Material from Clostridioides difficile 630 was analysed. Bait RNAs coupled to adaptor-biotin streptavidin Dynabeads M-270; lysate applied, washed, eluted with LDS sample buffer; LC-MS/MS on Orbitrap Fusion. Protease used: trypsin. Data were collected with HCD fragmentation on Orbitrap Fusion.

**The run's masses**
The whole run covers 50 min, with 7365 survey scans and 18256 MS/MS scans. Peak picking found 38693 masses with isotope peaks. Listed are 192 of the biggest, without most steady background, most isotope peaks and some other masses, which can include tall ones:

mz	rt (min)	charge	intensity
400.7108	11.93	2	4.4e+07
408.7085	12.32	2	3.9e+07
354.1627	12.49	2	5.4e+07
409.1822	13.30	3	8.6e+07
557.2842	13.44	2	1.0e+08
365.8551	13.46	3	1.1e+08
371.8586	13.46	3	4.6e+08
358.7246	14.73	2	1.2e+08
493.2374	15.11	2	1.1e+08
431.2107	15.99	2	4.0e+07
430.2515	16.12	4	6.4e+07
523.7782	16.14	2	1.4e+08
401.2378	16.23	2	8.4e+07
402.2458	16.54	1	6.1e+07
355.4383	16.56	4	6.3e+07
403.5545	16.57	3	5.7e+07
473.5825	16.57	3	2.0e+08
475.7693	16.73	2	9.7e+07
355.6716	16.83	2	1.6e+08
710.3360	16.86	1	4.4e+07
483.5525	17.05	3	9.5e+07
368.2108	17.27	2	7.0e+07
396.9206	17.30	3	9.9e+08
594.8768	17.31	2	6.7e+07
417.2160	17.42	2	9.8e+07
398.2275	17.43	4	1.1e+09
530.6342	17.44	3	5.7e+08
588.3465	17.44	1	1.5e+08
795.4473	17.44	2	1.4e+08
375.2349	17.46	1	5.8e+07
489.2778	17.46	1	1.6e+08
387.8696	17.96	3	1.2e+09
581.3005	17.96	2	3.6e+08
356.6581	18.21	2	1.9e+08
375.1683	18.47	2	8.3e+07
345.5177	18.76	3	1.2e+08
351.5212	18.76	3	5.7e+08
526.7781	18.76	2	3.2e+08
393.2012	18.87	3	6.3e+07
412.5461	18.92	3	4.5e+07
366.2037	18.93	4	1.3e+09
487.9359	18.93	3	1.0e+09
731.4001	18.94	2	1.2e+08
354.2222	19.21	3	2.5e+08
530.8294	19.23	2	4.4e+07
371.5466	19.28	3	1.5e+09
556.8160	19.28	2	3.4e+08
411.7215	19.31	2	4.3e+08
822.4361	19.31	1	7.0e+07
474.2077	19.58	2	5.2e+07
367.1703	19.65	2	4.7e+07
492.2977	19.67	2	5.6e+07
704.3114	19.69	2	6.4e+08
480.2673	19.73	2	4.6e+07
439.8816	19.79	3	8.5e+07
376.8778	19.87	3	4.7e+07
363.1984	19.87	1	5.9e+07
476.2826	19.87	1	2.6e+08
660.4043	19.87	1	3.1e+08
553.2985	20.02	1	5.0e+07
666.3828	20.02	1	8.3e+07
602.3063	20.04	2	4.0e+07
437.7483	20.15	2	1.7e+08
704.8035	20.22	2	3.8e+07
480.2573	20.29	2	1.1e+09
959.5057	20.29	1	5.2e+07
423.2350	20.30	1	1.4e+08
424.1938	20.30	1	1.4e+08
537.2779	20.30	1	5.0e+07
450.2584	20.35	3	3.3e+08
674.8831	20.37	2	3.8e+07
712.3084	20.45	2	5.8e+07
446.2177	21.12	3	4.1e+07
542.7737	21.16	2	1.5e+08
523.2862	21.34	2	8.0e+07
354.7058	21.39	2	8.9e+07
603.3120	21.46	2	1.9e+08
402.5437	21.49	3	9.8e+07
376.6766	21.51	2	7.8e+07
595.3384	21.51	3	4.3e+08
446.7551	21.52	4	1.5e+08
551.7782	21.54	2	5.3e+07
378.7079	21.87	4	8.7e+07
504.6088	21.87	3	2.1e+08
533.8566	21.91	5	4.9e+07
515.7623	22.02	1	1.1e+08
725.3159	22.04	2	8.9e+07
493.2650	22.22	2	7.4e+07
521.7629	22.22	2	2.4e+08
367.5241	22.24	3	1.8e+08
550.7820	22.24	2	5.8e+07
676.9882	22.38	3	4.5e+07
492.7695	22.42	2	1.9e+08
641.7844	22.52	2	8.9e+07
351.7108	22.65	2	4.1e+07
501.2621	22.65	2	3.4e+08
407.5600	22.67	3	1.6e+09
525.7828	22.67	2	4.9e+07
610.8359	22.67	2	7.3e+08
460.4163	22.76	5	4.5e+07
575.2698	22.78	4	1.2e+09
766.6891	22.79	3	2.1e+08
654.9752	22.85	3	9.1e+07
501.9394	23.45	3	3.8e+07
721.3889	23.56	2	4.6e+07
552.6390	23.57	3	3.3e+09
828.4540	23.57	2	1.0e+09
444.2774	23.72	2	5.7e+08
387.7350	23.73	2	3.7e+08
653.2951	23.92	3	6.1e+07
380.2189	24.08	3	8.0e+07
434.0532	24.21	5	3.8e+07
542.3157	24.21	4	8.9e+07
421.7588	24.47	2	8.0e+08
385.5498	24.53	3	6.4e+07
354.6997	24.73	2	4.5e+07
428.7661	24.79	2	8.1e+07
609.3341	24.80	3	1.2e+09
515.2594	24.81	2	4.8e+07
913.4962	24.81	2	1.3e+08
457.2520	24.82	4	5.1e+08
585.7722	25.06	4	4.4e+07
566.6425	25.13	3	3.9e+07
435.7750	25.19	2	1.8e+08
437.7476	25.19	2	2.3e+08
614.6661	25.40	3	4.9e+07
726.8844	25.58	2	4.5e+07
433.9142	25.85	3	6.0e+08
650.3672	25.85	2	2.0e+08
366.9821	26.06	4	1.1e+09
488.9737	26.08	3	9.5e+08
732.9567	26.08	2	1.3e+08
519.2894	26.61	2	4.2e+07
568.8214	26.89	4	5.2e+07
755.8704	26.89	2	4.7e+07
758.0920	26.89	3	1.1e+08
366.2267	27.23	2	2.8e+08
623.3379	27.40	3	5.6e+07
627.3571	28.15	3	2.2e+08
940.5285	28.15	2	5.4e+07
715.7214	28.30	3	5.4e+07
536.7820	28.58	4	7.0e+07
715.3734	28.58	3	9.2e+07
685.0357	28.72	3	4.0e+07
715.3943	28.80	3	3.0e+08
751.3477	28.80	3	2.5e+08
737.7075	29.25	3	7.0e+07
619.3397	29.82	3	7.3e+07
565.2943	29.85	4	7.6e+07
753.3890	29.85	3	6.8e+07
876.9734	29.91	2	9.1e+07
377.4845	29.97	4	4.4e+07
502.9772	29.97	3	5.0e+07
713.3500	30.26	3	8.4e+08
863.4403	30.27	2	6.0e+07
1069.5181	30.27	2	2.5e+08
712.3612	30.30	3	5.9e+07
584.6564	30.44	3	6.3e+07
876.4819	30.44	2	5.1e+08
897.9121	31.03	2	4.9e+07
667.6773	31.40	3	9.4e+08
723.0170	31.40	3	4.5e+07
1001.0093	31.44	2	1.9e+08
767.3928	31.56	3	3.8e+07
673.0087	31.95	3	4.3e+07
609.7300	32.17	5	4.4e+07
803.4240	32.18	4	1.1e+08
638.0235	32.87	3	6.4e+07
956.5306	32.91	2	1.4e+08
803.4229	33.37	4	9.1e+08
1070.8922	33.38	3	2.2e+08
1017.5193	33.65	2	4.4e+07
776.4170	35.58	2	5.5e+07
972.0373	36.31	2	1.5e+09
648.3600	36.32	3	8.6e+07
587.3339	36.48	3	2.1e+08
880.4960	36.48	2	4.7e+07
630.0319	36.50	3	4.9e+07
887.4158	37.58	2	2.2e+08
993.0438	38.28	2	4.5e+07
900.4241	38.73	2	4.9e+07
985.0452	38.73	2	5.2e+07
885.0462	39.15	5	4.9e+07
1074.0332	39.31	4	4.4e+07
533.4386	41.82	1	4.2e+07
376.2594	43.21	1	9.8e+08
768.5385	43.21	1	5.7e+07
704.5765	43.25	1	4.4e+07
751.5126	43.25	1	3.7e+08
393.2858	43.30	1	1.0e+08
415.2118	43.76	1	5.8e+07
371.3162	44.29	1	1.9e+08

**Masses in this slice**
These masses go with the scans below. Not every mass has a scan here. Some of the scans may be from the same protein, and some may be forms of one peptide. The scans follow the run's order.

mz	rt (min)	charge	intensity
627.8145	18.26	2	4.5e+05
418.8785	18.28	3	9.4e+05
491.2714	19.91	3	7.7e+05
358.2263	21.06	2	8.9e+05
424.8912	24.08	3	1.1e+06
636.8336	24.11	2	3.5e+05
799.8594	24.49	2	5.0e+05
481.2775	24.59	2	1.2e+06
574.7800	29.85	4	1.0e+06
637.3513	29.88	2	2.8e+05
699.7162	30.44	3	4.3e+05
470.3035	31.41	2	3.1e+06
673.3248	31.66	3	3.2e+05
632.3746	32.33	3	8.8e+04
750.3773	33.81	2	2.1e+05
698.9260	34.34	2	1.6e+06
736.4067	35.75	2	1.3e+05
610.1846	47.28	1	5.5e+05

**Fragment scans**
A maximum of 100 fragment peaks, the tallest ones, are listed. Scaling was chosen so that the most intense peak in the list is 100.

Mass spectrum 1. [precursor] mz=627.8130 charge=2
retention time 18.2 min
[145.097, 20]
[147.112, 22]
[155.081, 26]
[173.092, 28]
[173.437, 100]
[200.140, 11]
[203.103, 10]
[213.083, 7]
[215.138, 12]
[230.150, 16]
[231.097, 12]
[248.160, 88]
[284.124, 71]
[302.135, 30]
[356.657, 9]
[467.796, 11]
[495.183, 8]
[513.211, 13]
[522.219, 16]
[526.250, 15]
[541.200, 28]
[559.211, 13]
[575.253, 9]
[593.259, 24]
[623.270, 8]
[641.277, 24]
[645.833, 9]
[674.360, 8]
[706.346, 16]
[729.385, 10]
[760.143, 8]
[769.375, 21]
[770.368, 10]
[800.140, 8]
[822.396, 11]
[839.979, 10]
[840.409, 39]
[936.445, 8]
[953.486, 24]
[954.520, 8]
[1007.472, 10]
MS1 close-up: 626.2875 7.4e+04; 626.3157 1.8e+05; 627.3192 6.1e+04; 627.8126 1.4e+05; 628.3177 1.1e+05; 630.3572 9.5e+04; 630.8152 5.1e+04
Fragment matches: 145.097 (a2); 147.112 (y1); 155.081 (b2-H2O); 173.092 (b2); 200.140 (internal AK); 203.103 (internal TE-CO); 230.150 (y2-H2O); 231.097 (internal TE); 248.160 (y2); 284.124 (b3-H2O); 302.135 (b3); 522.219 (internal KDYD); 526.250 (y4); 623.270 (y5-H2O); 641.277 (y5); 729.385 (b7); 769.375 (y6); 822.396 (y7-H2O); 840.409 (y7); 953.486 (y8); 1007.472 (b9)
Sequences that fit:
#1 ATEIAKDYDTK | 99%
Protein: Electron transfer flavoprotein subunit alpha (etfA3, Q18AQ5)

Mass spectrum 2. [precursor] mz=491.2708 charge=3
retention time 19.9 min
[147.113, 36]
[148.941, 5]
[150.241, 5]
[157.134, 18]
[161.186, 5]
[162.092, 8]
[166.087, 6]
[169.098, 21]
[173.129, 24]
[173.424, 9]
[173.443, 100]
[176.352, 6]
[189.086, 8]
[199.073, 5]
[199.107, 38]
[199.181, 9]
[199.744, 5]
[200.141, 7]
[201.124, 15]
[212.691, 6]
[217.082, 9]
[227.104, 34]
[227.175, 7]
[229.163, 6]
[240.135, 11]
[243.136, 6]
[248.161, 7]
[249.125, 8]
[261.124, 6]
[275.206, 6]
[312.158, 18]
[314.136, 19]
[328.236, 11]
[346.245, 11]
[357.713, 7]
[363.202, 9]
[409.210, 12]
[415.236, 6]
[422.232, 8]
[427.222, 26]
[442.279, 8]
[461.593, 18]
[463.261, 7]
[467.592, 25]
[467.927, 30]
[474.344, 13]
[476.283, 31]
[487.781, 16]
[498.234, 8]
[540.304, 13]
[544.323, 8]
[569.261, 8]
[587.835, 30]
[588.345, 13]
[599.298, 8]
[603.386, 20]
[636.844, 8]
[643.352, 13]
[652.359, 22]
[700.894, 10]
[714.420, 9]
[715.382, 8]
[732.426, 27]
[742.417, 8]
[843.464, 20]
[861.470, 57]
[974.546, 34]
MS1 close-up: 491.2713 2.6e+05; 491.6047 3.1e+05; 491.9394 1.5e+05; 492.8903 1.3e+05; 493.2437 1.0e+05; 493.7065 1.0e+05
Fragment matches: 147.113 (y1); 169.098 (b2); 229.163 (y4-NH3^2); 275.206 (y2); 314.136 (internal PES); 328.236 (y3-H2O); 346.245 (y3); 357.713 (y6-H2O^2); 422.232 (y7-H2O^2); 427.222 (internal PESL); 467.592 (y12^3); 467.927 (y12^3 13C); 474.344 (y4); 487.781 (y8^2); 540.304 (internal PESLI); 544.323 (y9^2); 587.835 (y10^2); 599.298 (b11^2); 603.386 (y5); 643.352 (y11-H2O^2); 652.359 (y11^2); 700.894 (y12^2); 714.420 (y6-H2O); 732.426 (y6); 843.464 (y7-H2O); 861.470 (y7); 974.546 (y8)
Sequences that fit:
#1 APESLIEEEKAKK | 99%
Protein: Valine--tRNA ligase (valS, Q180A1)

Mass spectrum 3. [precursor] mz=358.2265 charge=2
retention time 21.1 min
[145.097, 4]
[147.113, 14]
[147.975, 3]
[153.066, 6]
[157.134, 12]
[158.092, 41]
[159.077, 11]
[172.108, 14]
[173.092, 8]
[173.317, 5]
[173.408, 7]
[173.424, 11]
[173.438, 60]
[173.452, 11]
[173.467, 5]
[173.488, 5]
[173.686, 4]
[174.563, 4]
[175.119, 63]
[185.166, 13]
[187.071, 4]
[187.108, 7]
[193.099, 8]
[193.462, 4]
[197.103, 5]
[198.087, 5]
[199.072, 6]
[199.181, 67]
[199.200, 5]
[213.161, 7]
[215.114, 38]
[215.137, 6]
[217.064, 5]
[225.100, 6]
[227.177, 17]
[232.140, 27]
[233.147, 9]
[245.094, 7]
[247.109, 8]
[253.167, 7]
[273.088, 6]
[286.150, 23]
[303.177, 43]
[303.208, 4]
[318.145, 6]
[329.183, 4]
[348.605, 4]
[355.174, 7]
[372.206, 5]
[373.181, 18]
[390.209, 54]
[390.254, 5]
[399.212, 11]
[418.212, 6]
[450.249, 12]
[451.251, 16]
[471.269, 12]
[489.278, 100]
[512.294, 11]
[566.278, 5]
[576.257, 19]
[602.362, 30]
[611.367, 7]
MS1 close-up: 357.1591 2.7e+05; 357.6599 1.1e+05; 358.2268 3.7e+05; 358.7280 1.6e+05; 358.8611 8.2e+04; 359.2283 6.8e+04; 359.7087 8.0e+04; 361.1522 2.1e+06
Fragment matches: 158.092 (y1-NH3); 159.077 (internal SA); 175.119 (y1); 185.166 (internal LV-CO); 187.108 (internal VS); 199.181 (a2); 213.161 (internal LV); 215.114 (y2-NH3); 227.177 (b2); 232.140 (y2); 286.150 (y3-NH3); 303.177 (y3); 373.181 (y4-NH3); 390.209 (y4); 471.269 (y5-H2O); 489.278 (y5); 602.362 (y6)
Sequences that fit:
#1 ILVSAGR | 99%
Protein: Electron transfer flavoprotein subunit alpha (etfA3, Q18AQ5)

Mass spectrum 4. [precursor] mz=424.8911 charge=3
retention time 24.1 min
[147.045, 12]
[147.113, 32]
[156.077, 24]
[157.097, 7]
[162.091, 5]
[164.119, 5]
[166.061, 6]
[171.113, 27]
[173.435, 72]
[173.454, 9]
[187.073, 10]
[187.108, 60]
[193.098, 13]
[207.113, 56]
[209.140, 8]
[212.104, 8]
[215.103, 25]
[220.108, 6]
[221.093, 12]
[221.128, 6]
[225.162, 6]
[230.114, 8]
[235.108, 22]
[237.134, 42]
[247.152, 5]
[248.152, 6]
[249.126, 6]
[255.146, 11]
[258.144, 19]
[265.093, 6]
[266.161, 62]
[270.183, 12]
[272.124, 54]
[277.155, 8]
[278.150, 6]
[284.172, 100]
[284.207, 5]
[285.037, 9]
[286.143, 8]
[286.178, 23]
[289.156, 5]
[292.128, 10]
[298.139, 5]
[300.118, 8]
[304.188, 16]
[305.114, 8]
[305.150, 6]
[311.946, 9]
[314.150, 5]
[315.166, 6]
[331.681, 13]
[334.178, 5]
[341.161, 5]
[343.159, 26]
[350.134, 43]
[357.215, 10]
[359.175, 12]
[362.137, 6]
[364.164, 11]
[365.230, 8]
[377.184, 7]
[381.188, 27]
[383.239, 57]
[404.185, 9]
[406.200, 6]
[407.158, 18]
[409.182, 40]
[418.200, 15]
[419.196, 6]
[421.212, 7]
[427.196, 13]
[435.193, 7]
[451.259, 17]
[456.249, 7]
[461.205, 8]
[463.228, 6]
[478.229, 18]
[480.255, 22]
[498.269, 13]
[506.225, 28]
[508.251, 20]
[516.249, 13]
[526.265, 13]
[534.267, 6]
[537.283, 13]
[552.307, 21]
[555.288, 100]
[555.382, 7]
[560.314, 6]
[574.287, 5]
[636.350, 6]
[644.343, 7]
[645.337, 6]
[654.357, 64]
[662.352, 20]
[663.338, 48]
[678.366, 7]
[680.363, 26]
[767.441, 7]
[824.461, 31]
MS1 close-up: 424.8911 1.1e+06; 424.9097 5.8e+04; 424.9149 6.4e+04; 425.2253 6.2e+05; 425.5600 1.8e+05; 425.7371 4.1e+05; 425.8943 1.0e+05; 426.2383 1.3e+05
Fragment matches: 147.113 (y1); 207.113 (a2); 235.108 (b2); 266.161 (y2-H2O); 270.183 (internal VGI); 272.124 (internal DVG); 278.150 (y5^2); 284.172 (y2); 343.159 (internal ADVG); 350.134 (b3); 365.230 (y3-H2O); 383.239 (y3); 409.182 (internal GDVH); 478.229 (a5); 480.255 (y4-H2O); 498.269 (y4); 506.225 (b5); 537.283 (y5-H2O); 555.288 (y5); 636.350 (y6-H2O); 654.357 (y6); 767.441 (y7); 824.461 (y8)
Sequences that fit:
#1 YADVGIVGDVHK | 99%
Protein: Electron transfer flavoprotein subunit alpha (etfA3, Q18AQ5)

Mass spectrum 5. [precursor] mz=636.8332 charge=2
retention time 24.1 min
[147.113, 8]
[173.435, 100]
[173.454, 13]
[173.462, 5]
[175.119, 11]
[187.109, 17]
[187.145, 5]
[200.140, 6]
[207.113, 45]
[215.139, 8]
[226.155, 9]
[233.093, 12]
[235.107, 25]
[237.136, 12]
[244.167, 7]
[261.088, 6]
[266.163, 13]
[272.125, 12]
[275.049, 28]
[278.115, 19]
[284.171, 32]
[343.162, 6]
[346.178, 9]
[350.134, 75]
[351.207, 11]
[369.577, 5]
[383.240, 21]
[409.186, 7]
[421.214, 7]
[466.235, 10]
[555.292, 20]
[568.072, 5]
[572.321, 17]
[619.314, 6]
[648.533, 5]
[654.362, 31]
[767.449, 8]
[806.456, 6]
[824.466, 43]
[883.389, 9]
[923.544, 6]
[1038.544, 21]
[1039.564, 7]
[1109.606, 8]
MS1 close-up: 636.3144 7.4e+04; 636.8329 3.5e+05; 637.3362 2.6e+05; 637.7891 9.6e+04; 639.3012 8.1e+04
Same neutral mass as scan 4, in a different charge state and at about the same time. Shared peaks include scan 4's b3, y1, y2, y3, y5, y6, y7 and y8.
Fragment matches: 147.113 (y1); 207.113 (a2); 235.107 (b2); 237.136 (internal VH); 266.163 (y2-H2O); 272.125 (internal DVG); 284.171 (y2); 343.162 (internal ADVG); 350.134 (b3); 383.240 (y3); 409.186 (internal GDVH); 555.292 (y5); 619.314 (b6); 654.362 (y6); 767.449 (y7); 806.456 (y8-H2O); 824.466 (y8); 923.544 (y9); 1038.544 (y10); 1109.606 (y11)
Sequences that fit:
#1 YADVGIVGDVHK | 99%
Protein: Electron transfer flavoprotein subunit alpha (etfA3, Q18AQ5)

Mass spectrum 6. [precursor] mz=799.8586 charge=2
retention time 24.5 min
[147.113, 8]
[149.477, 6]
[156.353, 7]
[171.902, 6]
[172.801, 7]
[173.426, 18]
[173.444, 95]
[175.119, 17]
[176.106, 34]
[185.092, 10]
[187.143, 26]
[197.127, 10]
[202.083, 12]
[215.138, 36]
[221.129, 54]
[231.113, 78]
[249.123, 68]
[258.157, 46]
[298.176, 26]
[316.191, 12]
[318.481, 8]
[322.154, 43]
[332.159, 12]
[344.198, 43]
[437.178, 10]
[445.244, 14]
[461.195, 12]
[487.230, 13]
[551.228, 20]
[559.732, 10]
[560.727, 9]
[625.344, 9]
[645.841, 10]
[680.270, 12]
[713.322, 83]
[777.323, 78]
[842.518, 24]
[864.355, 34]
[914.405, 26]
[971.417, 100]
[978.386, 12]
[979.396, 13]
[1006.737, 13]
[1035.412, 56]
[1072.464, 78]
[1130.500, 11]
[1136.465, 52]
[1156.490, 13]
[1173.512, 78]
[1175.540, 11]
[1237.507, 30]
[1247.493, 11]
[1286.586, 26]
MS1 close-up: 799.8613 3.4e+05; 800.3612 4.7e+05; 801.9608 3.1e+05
Fragment matches: 175.119 (y1); 185.092 (internal SP); 187.143 (internal TL-CO); 197.127 (internal TL-H2O); 202.083 (internal NS); 215.138 (internal TL); 221.129 (a2); 231.113 (b2-H2O); 249.123 (b2); 258.157 (y2-CH4SO); 322.154 (y2); 344.198 (b3-H2O); 437.178 (y3); 445.244 (b4-H2O); 551.228 (y4); 559.732 (y10-H2O^2); 680.270 (y5); 713.322 (y6-CH4SO); 777.323 (y6); 864.355 (y7); 971.417 (y9-CH4SO); 978.386 (y8); 979.396 (y8 13C); 1035.412 (y9); 1072.464 (y10-CH4SO); 1136.465 (y10); 1173.512 (y11-CH4SO); 1237.507 (y11)
Sequences that fit:
#1 FTLTTGNSPENDM[+15.9949]R | 99%
Protein: Valine--tRNA ligase (valS, Q180A1)

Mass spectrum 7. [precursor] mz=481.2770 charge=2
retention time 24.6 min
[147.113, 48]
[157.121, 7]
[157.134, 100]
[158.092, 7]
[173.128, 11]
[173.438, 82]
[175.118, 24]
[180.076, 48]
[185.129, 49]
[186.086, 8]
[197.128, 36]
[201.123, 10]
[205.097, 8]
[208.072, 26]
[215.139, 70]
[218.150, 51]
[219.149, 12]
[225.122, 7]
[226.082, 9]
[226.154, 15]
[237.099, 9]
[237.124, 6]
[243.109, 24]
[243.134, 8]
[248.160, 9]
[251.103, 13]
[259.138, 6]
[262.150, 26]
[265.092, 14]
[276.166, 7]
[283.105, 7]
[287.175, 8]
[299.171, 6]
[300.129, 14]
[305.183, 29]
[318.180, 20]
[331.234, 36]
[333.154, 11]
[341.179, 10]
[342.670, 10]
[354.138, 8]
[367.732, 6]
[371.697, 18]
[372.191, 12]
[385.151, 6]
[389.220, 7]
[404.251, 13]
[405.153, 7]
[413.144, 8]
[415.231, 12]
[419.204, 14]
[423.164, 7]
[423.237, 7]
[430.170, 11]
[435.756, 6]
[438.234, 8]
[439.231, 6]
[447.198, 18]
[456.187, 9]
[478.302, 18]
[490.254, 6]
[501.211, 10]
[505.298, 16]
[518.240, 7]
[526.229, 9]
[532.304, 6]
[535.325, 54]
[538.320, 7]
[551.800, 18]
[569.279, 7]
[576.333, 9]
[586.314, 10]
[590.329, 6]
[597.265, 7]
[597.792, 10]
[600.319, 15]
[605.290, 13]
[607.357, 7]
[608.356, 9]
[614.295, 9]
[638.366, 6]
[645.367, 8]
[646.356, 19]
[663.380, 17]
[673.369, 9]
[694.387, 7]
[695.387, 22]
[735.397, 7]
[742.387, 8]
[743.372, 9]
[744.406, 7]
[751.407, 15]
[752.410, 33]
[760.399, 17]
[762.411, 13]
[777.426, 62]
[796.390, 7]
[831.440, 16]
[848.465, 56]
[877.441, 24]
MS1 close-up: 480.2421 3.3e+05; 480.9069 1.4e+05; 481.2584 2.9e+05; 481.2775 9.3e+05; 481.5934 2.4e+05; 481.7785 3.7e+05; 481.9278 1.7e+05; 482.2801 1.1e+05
Fragment matches: 147.113 (y1); 157.134 (a2); 185.129 (b2); 201.123 (y2-NH3); 218.150 (y2); 299.171 (b3); 300.129 (internal NQG); 318.180 (internal GFL); 331.234 (y3); 333.154 (internal QGF); 389.220 (y7^2); 447.198 (internal NQGF); 478.302 (y4); 535.325 (y5); 614.295 (b6-NH3); 646.356 (y6-NH3); 663.380 (y6); 744.406 (b7); 760.399 (y7-NH3); 777.426 (y7); 831.440 (y8-NH3); 848.465 (y8)
Sequences that fit:
#1 LANQGFLAK | 99%
Protein: Valine--tRNA ligase (valS, Q180A1)
Further peaks fit a co-eluting peptide: ELPPKDWATVGTK/3 at m/z 481.26, with 243.134 (b2); 248.160 (y2); 305.183 (y3); 404.251 (y4); 505.298 (y5); 576.333 (y6); 762.411 (y7); 877.441 (y8)

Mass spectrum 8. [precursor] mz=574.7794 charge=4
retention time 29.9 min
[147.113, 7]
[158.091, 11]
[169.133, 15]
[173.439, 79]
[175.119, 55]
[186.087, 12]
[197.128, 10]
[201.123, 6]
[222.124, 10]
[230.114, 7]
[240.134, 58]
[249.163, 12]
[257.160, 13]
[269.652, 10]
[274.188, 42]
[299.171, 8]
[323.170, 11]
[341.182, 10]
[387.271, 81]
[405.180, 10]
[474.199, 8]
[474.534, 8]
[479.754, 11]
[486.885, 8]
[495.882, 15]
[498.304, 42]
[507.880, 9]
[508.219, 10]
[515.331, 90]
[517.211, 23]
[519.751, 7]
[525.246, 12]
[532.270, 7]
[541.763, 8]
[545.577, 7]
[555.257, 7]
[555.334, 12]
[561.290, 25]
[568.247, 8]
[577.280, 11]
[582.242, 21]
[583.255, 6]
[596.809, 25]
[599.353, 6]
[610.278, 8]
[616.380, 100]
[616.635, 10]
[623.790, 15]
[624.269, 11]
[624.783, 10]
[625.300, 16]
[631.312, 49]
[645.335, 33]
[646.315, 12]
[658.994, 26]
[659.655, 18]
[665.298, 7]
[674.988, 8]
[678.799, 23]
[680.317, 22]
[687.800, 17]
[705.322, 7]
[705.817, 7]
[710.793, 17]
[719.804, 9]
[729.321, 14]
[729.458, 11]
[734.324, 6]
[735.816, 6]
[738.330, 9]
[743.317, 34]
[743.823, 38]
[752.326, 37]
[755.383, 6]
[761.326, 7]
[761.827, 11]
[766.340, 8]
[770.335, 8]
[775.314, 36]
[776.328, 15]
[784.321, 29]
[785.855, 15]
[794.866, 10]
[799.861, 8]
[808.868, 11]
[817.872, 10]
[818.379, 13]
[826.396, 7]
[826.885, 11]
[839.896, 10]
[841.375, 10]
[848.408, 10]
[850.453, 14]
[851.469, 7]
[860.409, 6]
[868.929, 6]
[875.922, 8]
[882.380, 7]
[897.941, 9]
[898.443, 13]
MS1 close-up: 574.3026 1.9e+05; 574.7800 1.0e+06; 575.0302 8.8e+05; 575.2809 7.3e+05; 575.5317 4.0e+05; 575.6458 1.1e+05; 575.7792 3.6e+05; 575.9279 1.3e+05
Fragment matches: nothing assigned
Sequences that fit: none found

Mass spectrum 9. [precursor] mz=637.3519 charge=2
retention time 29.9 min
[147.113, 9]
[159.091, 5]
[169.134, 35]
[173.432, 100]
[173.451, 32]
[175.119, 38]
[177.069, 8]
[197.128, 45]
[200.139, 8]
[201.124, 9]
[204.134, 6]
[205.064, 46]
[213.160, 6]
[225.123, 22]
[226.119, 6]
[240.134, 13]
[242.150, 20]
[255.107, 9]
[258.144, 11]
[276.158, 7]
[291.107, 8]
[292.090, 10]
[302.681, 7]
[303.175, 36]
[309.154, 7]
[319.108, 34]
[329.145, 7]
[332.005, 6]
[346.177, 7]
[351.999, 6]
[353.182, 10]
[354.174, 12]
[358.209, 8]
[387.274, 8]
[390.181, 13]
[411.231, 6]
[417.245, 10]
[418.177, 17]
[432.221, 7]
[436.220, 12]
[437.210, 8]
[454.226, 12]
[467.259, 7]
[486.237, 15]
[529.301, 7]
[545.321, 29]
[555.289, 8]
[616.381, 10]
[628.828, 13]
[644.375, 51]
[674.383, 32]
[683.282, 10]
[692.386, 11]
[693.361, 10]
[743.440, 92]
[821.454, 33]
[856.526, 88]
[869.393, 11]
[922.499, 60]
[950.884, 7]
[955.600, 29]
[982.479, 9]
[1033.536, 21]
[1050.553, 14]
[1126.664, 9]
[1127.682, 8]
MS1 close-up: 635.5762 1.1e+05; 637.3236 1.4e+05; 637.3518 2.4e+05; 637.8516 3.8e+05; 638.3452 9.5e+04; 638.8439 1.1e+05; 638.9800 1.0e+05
Fragment matches: 175.119 (y1); 177.069 (a2); 205.064 (b2); 255.107 (b3-CH4SO); 291.107 (a3); 303.175 (y2); 319.108 (b3); 390.181 (a4); 418.177 (b4); 432.221 (y3); 467.259 (b5-CH4SO); 628.828 (p-NH3^2); 644.375 (y5); 743.440 (y6); 856.526 (y7); 955.600 (y8); 1126.664 (y10)
Sequences that fit:
#1 M[+15.9949]GNVLVVIEQR | 99%
Protein: Electron transfer flavoprotein subunit alpha (etfA3, Q18AQ5)

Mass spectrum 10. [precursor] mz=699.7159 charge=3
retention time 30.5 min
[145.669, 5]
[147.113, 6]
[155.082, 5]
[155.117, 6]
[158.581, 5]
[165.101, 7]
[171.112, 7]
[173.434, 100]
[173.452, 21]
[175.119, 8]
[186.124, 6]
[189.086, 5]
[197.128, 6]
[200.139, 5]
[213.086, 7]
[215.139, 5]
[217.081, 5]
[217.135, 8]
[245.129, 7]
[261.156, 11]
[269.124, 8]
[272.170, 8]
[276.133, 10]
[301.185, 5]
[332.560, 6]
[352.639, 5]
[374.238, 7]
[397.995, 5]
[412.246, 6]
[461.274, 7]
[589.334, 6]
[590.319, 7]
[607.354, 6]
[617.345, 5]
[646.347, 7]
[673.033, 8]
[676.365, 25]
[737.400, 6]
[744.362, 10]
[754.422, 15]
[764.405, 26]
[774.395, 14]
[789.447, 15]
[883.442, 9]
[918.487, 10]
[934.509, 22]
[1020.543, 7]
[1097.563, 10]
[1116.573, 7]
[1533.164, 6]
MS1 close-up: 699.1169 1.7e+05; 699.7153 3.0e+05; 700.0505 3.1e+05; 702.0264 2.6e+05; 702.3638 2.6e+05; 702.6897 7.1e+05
Fragment matches: 147.113 (y1); 155.082 (b2); 186.124 (y2-H2O); 261.156 (y3); 269.124 (b3); 374.238 (y4); 461.274 (y5); 589.334 (y6); 590.319 (b11^2); 607.354 (b6); 646.347 (b12-NH3^2); 676.365 (y7); 737.400 (b7-NH3); 754.422 (b7); 789.447 (y8); 918.487 (y9); 1020.543 (y19^2); 1116.573 (y11-NH3)
Sequences that fit:
#1 GPNIKPFPLNTELSQSIGGK | 99%
Protein: Aconitate hydratase (Citrate hydro-lyase) (acnB, Q18A28)

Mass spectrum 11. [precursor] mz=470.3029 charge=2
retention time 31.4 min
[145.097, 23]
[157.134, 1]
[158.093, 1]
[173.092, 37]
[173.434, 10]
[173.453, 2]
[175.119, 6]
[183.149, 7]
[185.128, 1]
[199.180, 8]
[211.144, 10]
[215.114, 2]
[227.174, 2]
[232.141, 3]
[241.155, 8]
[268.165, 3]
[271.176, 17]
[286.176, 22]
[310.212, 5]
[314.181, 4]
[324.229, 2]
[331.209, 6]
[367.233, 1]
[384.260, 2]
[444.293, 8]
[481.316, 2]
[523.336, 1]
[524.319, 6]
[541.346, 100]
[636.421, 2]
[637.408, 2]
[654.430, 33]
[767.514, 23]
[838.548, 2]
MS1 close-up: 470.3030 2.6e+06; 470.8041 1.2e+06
Fragment matches: 145.097 (a2); 157.134 (internal AI-CO); 158.093 (y1-NH3); 173.092 (b2); 175.119 (y1); 183.149 (internal LP-CO); 185.128 (internal AI); 199.180 (internal IL-CO); 211.144 (internal LP); 215.114 (y2-NH3); 227.174 (internal IL); 232.141 (y2); 268.165 (b3-H2O); 271.176 (y5^2); 286.176 (b3); 310.212 (internal PLV); 314.181 (y3-NH3); 324.229 (internal ILP); 331.209 (y3); 367.233 (internal PLVG); 384.260 (y7^2); 444.293 (y4); 524.319 (y5-NH3); 541.346 (y5); 637.408 (y6-NH3); 654.430 (y6); 767.514 (y7); 838.548 (y8)
Sequences that fit:
#1 TAILPLVGR | 99%
Protein: Valine--tRNA ligase (valS, Q180A1)

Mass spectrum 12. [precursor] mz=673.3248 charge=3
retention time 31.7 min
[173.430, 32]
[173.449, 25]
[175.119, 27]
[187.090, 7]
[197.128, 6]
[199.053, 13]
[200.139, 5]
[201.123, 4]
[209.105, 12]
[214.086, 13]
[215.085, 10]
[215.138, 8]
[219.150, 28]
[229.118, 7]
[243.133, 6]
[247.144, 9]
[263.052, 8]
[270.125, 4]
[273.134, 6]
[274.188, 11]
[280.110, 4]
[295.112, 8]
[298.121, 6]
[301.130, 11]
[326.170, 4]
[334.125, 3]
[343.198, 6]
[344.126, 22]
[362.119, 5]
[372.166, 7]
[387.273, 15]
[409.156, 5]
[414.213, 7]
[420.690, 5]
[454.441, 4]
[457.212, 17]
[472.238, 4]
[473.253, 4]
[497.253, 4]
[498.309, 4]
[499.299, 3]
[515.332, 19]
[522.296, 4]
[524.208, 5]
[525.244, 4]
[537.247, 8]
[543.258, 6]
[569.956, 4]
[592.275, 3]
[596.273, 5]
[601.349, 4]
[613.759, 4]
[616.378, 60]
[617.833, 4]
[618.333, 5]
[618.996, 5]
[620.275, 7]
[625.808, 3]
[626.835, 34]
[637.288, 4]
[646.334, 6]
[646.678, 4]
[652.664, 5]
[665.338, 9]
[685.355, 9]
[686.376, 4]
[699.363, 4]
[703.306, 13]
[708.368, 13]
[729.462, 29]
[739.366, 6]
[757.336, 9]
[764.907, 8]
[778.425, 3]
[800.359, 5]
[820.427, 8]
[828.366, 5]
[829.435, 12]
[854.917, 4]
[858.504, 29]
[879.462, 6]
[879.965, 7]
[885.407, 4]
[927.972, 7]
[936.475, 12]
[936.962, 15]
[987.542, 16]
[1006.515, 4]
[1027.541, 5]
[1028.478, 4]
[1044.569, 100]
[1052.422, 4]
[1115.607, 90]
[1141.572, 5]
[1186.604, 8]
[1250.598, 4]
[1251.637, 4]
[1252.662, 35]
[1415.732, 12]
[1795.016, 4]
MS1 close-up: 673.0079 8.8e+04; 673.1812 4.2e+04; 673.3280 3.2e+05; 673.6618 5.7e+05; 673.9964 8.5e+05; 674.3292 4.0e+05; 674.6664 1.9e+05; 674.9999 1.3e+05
Fragment matches: 175.119 (y1); 219.150 (a2); 247.144 (b2); 537.247 (y4); 625.808 (y10^2); 637.288 (b5-H2O); 665.338 (y5); 739.366 (y12^2); 778.425 (y6); 1006.515 (y8); 1186.604 (y10-CH4SO); 1250.598 (y10)
Sequences that fit:
#1 FVFM[+15.9949]NIDEDIIKNM[+15.9949]TR | 60%
Protein: Valine--tRNA ligase (valS, Q180A1), if the peptide is right

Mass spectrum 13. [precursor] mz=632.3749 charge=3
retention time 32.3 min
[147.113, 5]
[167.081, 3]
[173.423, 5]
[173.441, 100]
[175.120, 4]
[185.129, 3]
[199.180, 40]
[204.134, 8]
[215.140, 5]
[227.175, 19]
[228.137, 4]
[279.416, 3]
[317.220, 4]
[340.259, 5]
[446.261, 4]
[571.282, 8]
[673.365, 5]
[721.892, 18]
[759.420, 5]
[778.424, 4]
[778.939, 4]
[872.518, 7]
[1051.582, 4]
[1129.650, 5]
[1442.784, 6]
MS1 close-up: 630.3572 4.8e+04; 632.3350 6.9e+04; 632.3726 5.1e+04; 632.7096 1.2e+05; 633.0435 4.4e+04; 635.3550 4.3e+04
Fragment matches: 147.113 (y1); 185.129 (internal AI); 199.180 (a2); 204.134 (y2); 227.175 (b2); 317.220 (y3); 340.259 (b3); 446.261 (y4); 673.365 (y12^2); 721.892 (y13^2); 759.420 (y7); 778.424 (y14^2); 872.518 (y8); 1129.650 (y10); 1442.784 (y13)
Sequences that fit:
#1 LIIIPSEEKIEAIELGK | 99%
Protein: Valine--tRNA ligase (valS, Q180A1)

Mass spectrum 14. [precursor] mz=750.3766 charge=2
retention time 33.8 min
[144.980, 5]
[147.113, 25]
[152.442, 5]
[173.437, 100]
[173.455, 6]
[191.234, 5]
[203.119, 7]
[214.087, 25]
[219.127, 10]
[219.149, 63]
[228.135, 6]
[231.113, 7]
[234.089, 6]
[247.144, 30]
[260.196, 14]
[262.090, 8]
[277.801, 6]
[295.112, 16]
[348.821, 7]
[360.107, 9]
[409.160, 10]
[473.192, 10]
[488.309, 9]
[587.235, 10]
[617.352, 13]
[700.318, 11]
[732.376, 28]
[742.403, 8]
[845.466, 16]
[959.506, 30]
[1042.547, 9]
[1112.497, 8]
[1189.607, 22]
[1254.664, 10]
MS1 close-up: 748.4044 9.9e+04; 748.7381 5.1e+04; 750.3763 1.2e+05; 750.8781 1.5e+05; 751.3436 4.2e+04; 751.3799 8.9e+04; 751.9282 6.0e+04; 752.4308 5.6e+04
Fragment matches: 147.113 (y1); 219.149 (a2); 228.135 (internal NI); 247.144 (b2); 260.196 (y2); 295.112 (internal FM[+15.9949]); 360.107 (internal DED); 473.192 (internal IDED); 488.309 (y4); 617.352 (y5); 732.376 (y6); 845.466 (y7); 959.506 (y8); 1042.547 (y9-CH4SO); 1189.607 (y10-CH4SO)
Sequences that fit:
#1 FVFM[+15.9949]NIDEDIIK | 99%
Protein: Valine--tRNA ligase (valS, Q180A1)

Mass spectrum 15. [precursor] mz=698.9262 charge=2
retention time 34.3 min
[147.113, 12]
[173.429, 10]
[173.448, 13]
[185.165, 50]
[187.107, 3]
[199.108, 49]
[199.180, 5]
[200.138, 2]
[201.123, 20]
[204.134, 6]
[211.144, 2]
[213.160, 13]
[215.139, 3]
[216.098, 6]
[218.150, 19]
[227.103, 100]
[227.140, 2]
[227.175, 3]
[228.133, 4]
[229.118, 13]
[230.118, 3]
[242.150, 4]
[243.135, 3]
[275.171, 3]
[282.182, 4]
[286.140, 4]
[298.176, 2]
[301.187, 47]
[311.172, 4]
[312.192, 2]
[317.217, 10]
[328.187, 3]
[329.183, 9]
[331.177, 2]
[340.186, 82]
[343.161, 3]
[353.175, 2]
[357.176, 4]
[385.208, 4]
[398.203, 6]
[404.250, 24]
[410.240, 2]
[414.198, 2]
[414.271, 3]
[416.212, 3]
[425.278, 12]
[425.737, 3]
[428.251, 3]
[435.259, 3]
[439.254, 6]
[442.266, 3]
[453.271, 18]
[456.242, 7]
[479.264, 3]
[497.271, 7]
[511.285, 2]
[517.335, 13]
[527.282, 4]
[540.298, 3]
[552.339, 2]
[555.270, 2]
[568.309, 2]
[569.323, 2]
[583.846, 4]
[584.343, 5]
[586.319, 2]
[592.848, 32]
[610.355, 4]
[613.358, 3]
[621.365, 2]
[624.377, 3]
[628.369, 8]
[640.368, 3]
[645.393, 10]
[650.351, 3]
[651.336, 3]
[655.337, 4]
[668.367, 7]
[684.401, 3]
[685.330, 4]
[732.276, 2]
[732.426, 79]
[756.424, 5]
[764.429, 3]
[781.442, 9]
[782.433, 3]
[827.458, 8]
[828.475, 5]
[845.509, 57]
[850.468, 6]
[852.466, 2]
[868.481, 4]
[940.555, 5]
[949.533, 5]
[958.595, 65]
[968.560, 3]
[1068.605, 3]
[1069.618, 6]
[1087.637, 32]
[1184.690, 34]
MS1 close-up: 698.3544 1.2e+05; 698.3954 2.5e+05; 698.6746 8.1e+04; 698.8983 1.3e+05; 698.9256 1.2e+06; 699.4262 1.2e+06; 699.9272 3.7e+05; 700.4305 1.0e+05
Fragment matches: 147.113 (y1); 185.165 (a2); 187.107 (internal SV); 199.108 (internal PE-CO); 199.180 (internal LI-CO); 200.138 (y2-H2O); 201.123 (y2-NH3); 211.144 (internal LP); 213.160 (b2); 215.139 (internal EL-CO); 216.098 (internal SQ); 218.150 (y2); 227.103 (internal PE); 227.175 (internal LI); 242.150 (internal QL); 243.135 (internal EL); 311.172 (internal ISQ-H2O); 317.217 (y3); 329.183 (internal ISQ); 340.186 (internal LPE); 404.250 (y4); 416.212 (internal SQLS); 428.251 (internal QLSV); 439.254 (b4); 442.266 (internal LISQ); 453.271 (internal LPEL); 517.335 (y5); 552.339 (b5); 583.846 (y11-H2O^2); 584.343 (y11-H2O^2 13C); 592.848 (y11^2); 628.369 (y6-NH3); 645.393 (y6); 732.426 (y7); 828.475 (y8-NH3); 845.509 (y8); 958.595 (y9); 1069.618 (y10-H2O); 1087.637 (y10); 1184.690 (y11)
Sequences that fit:
#1 VLPELISQLSVAK | 99%
Protein: Electron transfer flavoprotein subunit alpha (etfA3, Q18AQ5)
Further peaks fit a co-eluting peptide: DIVGAIAGEVGIPGK/2 at m/z 698.40, with 204.134 (y2); 229.118 (b2); 301.187 (y3); 328.187 (b3); 385.208 (b4); 414.271 (y4); 640.368 (b7); 756.424 (y8); 827.458 (y9); 1068.605 (y12)

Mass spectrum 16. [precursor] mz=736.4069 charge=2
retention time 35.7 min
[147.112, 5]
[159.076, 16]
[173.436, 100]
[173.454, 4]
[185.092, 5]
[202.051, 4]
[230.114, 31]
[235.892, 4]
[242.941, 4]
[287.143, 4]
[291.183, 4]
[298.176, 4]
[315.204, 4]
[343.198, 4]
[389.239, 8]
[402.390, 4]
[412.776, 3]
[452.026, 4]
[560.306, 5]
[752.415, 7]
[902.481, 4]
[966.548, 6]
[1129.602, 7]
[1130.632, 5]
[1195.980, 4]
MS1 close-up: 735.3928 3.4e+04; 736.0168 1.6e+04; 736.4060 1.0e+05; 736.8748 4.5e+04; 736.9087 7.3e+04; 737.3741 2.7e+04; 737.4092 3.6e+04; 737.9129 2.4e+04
Fragment matches: 147.112 (y1); 159.076 (b2); 230.114 (b3); 315.204 (a4); 343.198 (b4); 389.239 (y3); 752.415 (y6); 966.548 (y8); 1129.602 (y9)
Sequences that fit:
#1 SAALYTLTYVLEK | 99%
Protein: Valine--tRNA ligase (valS, Q180A1)

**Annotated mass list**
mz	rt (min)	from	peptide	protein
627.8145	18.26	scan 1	ATEIAKDYDTK	etfA3
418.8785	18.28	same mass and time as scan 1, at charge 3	ATEIAKDYDTK	etfA3
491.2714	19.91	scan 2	APESLIEEEKAKK	valS
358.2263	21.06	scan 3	ILVSAGR	etfA3
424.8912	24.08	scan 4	YADVGIVGDVHK	etfA3
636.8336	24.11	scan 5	YADVGIVGDVHK	etfA3
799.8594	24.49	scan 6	FTLTTGNSPENDM[+15.9949]R	valS
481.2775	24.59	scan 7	LANQGFLAK	valS
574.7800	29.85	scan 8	unassigned	-
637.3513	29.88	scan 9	M[+15.9949]GNVLVVIEQR	etfA3
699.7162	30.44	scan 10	GPNIKPFPLNTELSQSIGGK	acnB
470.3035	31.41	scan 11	TAILPLVGR	valS
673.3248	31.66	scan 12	FVFM[+15.9949]NIDEDIIKNM[+15.9949]TR (uncertain)	valS, if the peptide is right
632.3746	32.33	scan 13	LIIIPSEEKIEAIELGK	valS
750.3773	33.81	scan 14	FVFM[+15.9949]NIDEDIIK	valS
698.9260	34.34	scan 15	VLPELISQLSVAK	etfA3
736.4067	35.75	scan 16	SAALYTLTYVLEK	valS
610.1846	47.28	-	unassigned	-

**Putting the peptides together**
- Scans 1, 3, 4, 5, 9 and 15: 5 peptides of Electron transfer flavoprotein subunit alpha (etfA3, Q18AQ5). These scans cover residues 1-11, 26-36, 211-217 and 304-328 of its 336 residues.
- Scans 2, 6, 7, 11, 13, 14 and 16: 7 peptides of Valine--tRNA ligase (valS, Q180A1). These scans cover residues 248-256, 552-565, 587-598, 672-684, 759-775 and 845-866 of its 888 residues. Scan 12 may belong here too.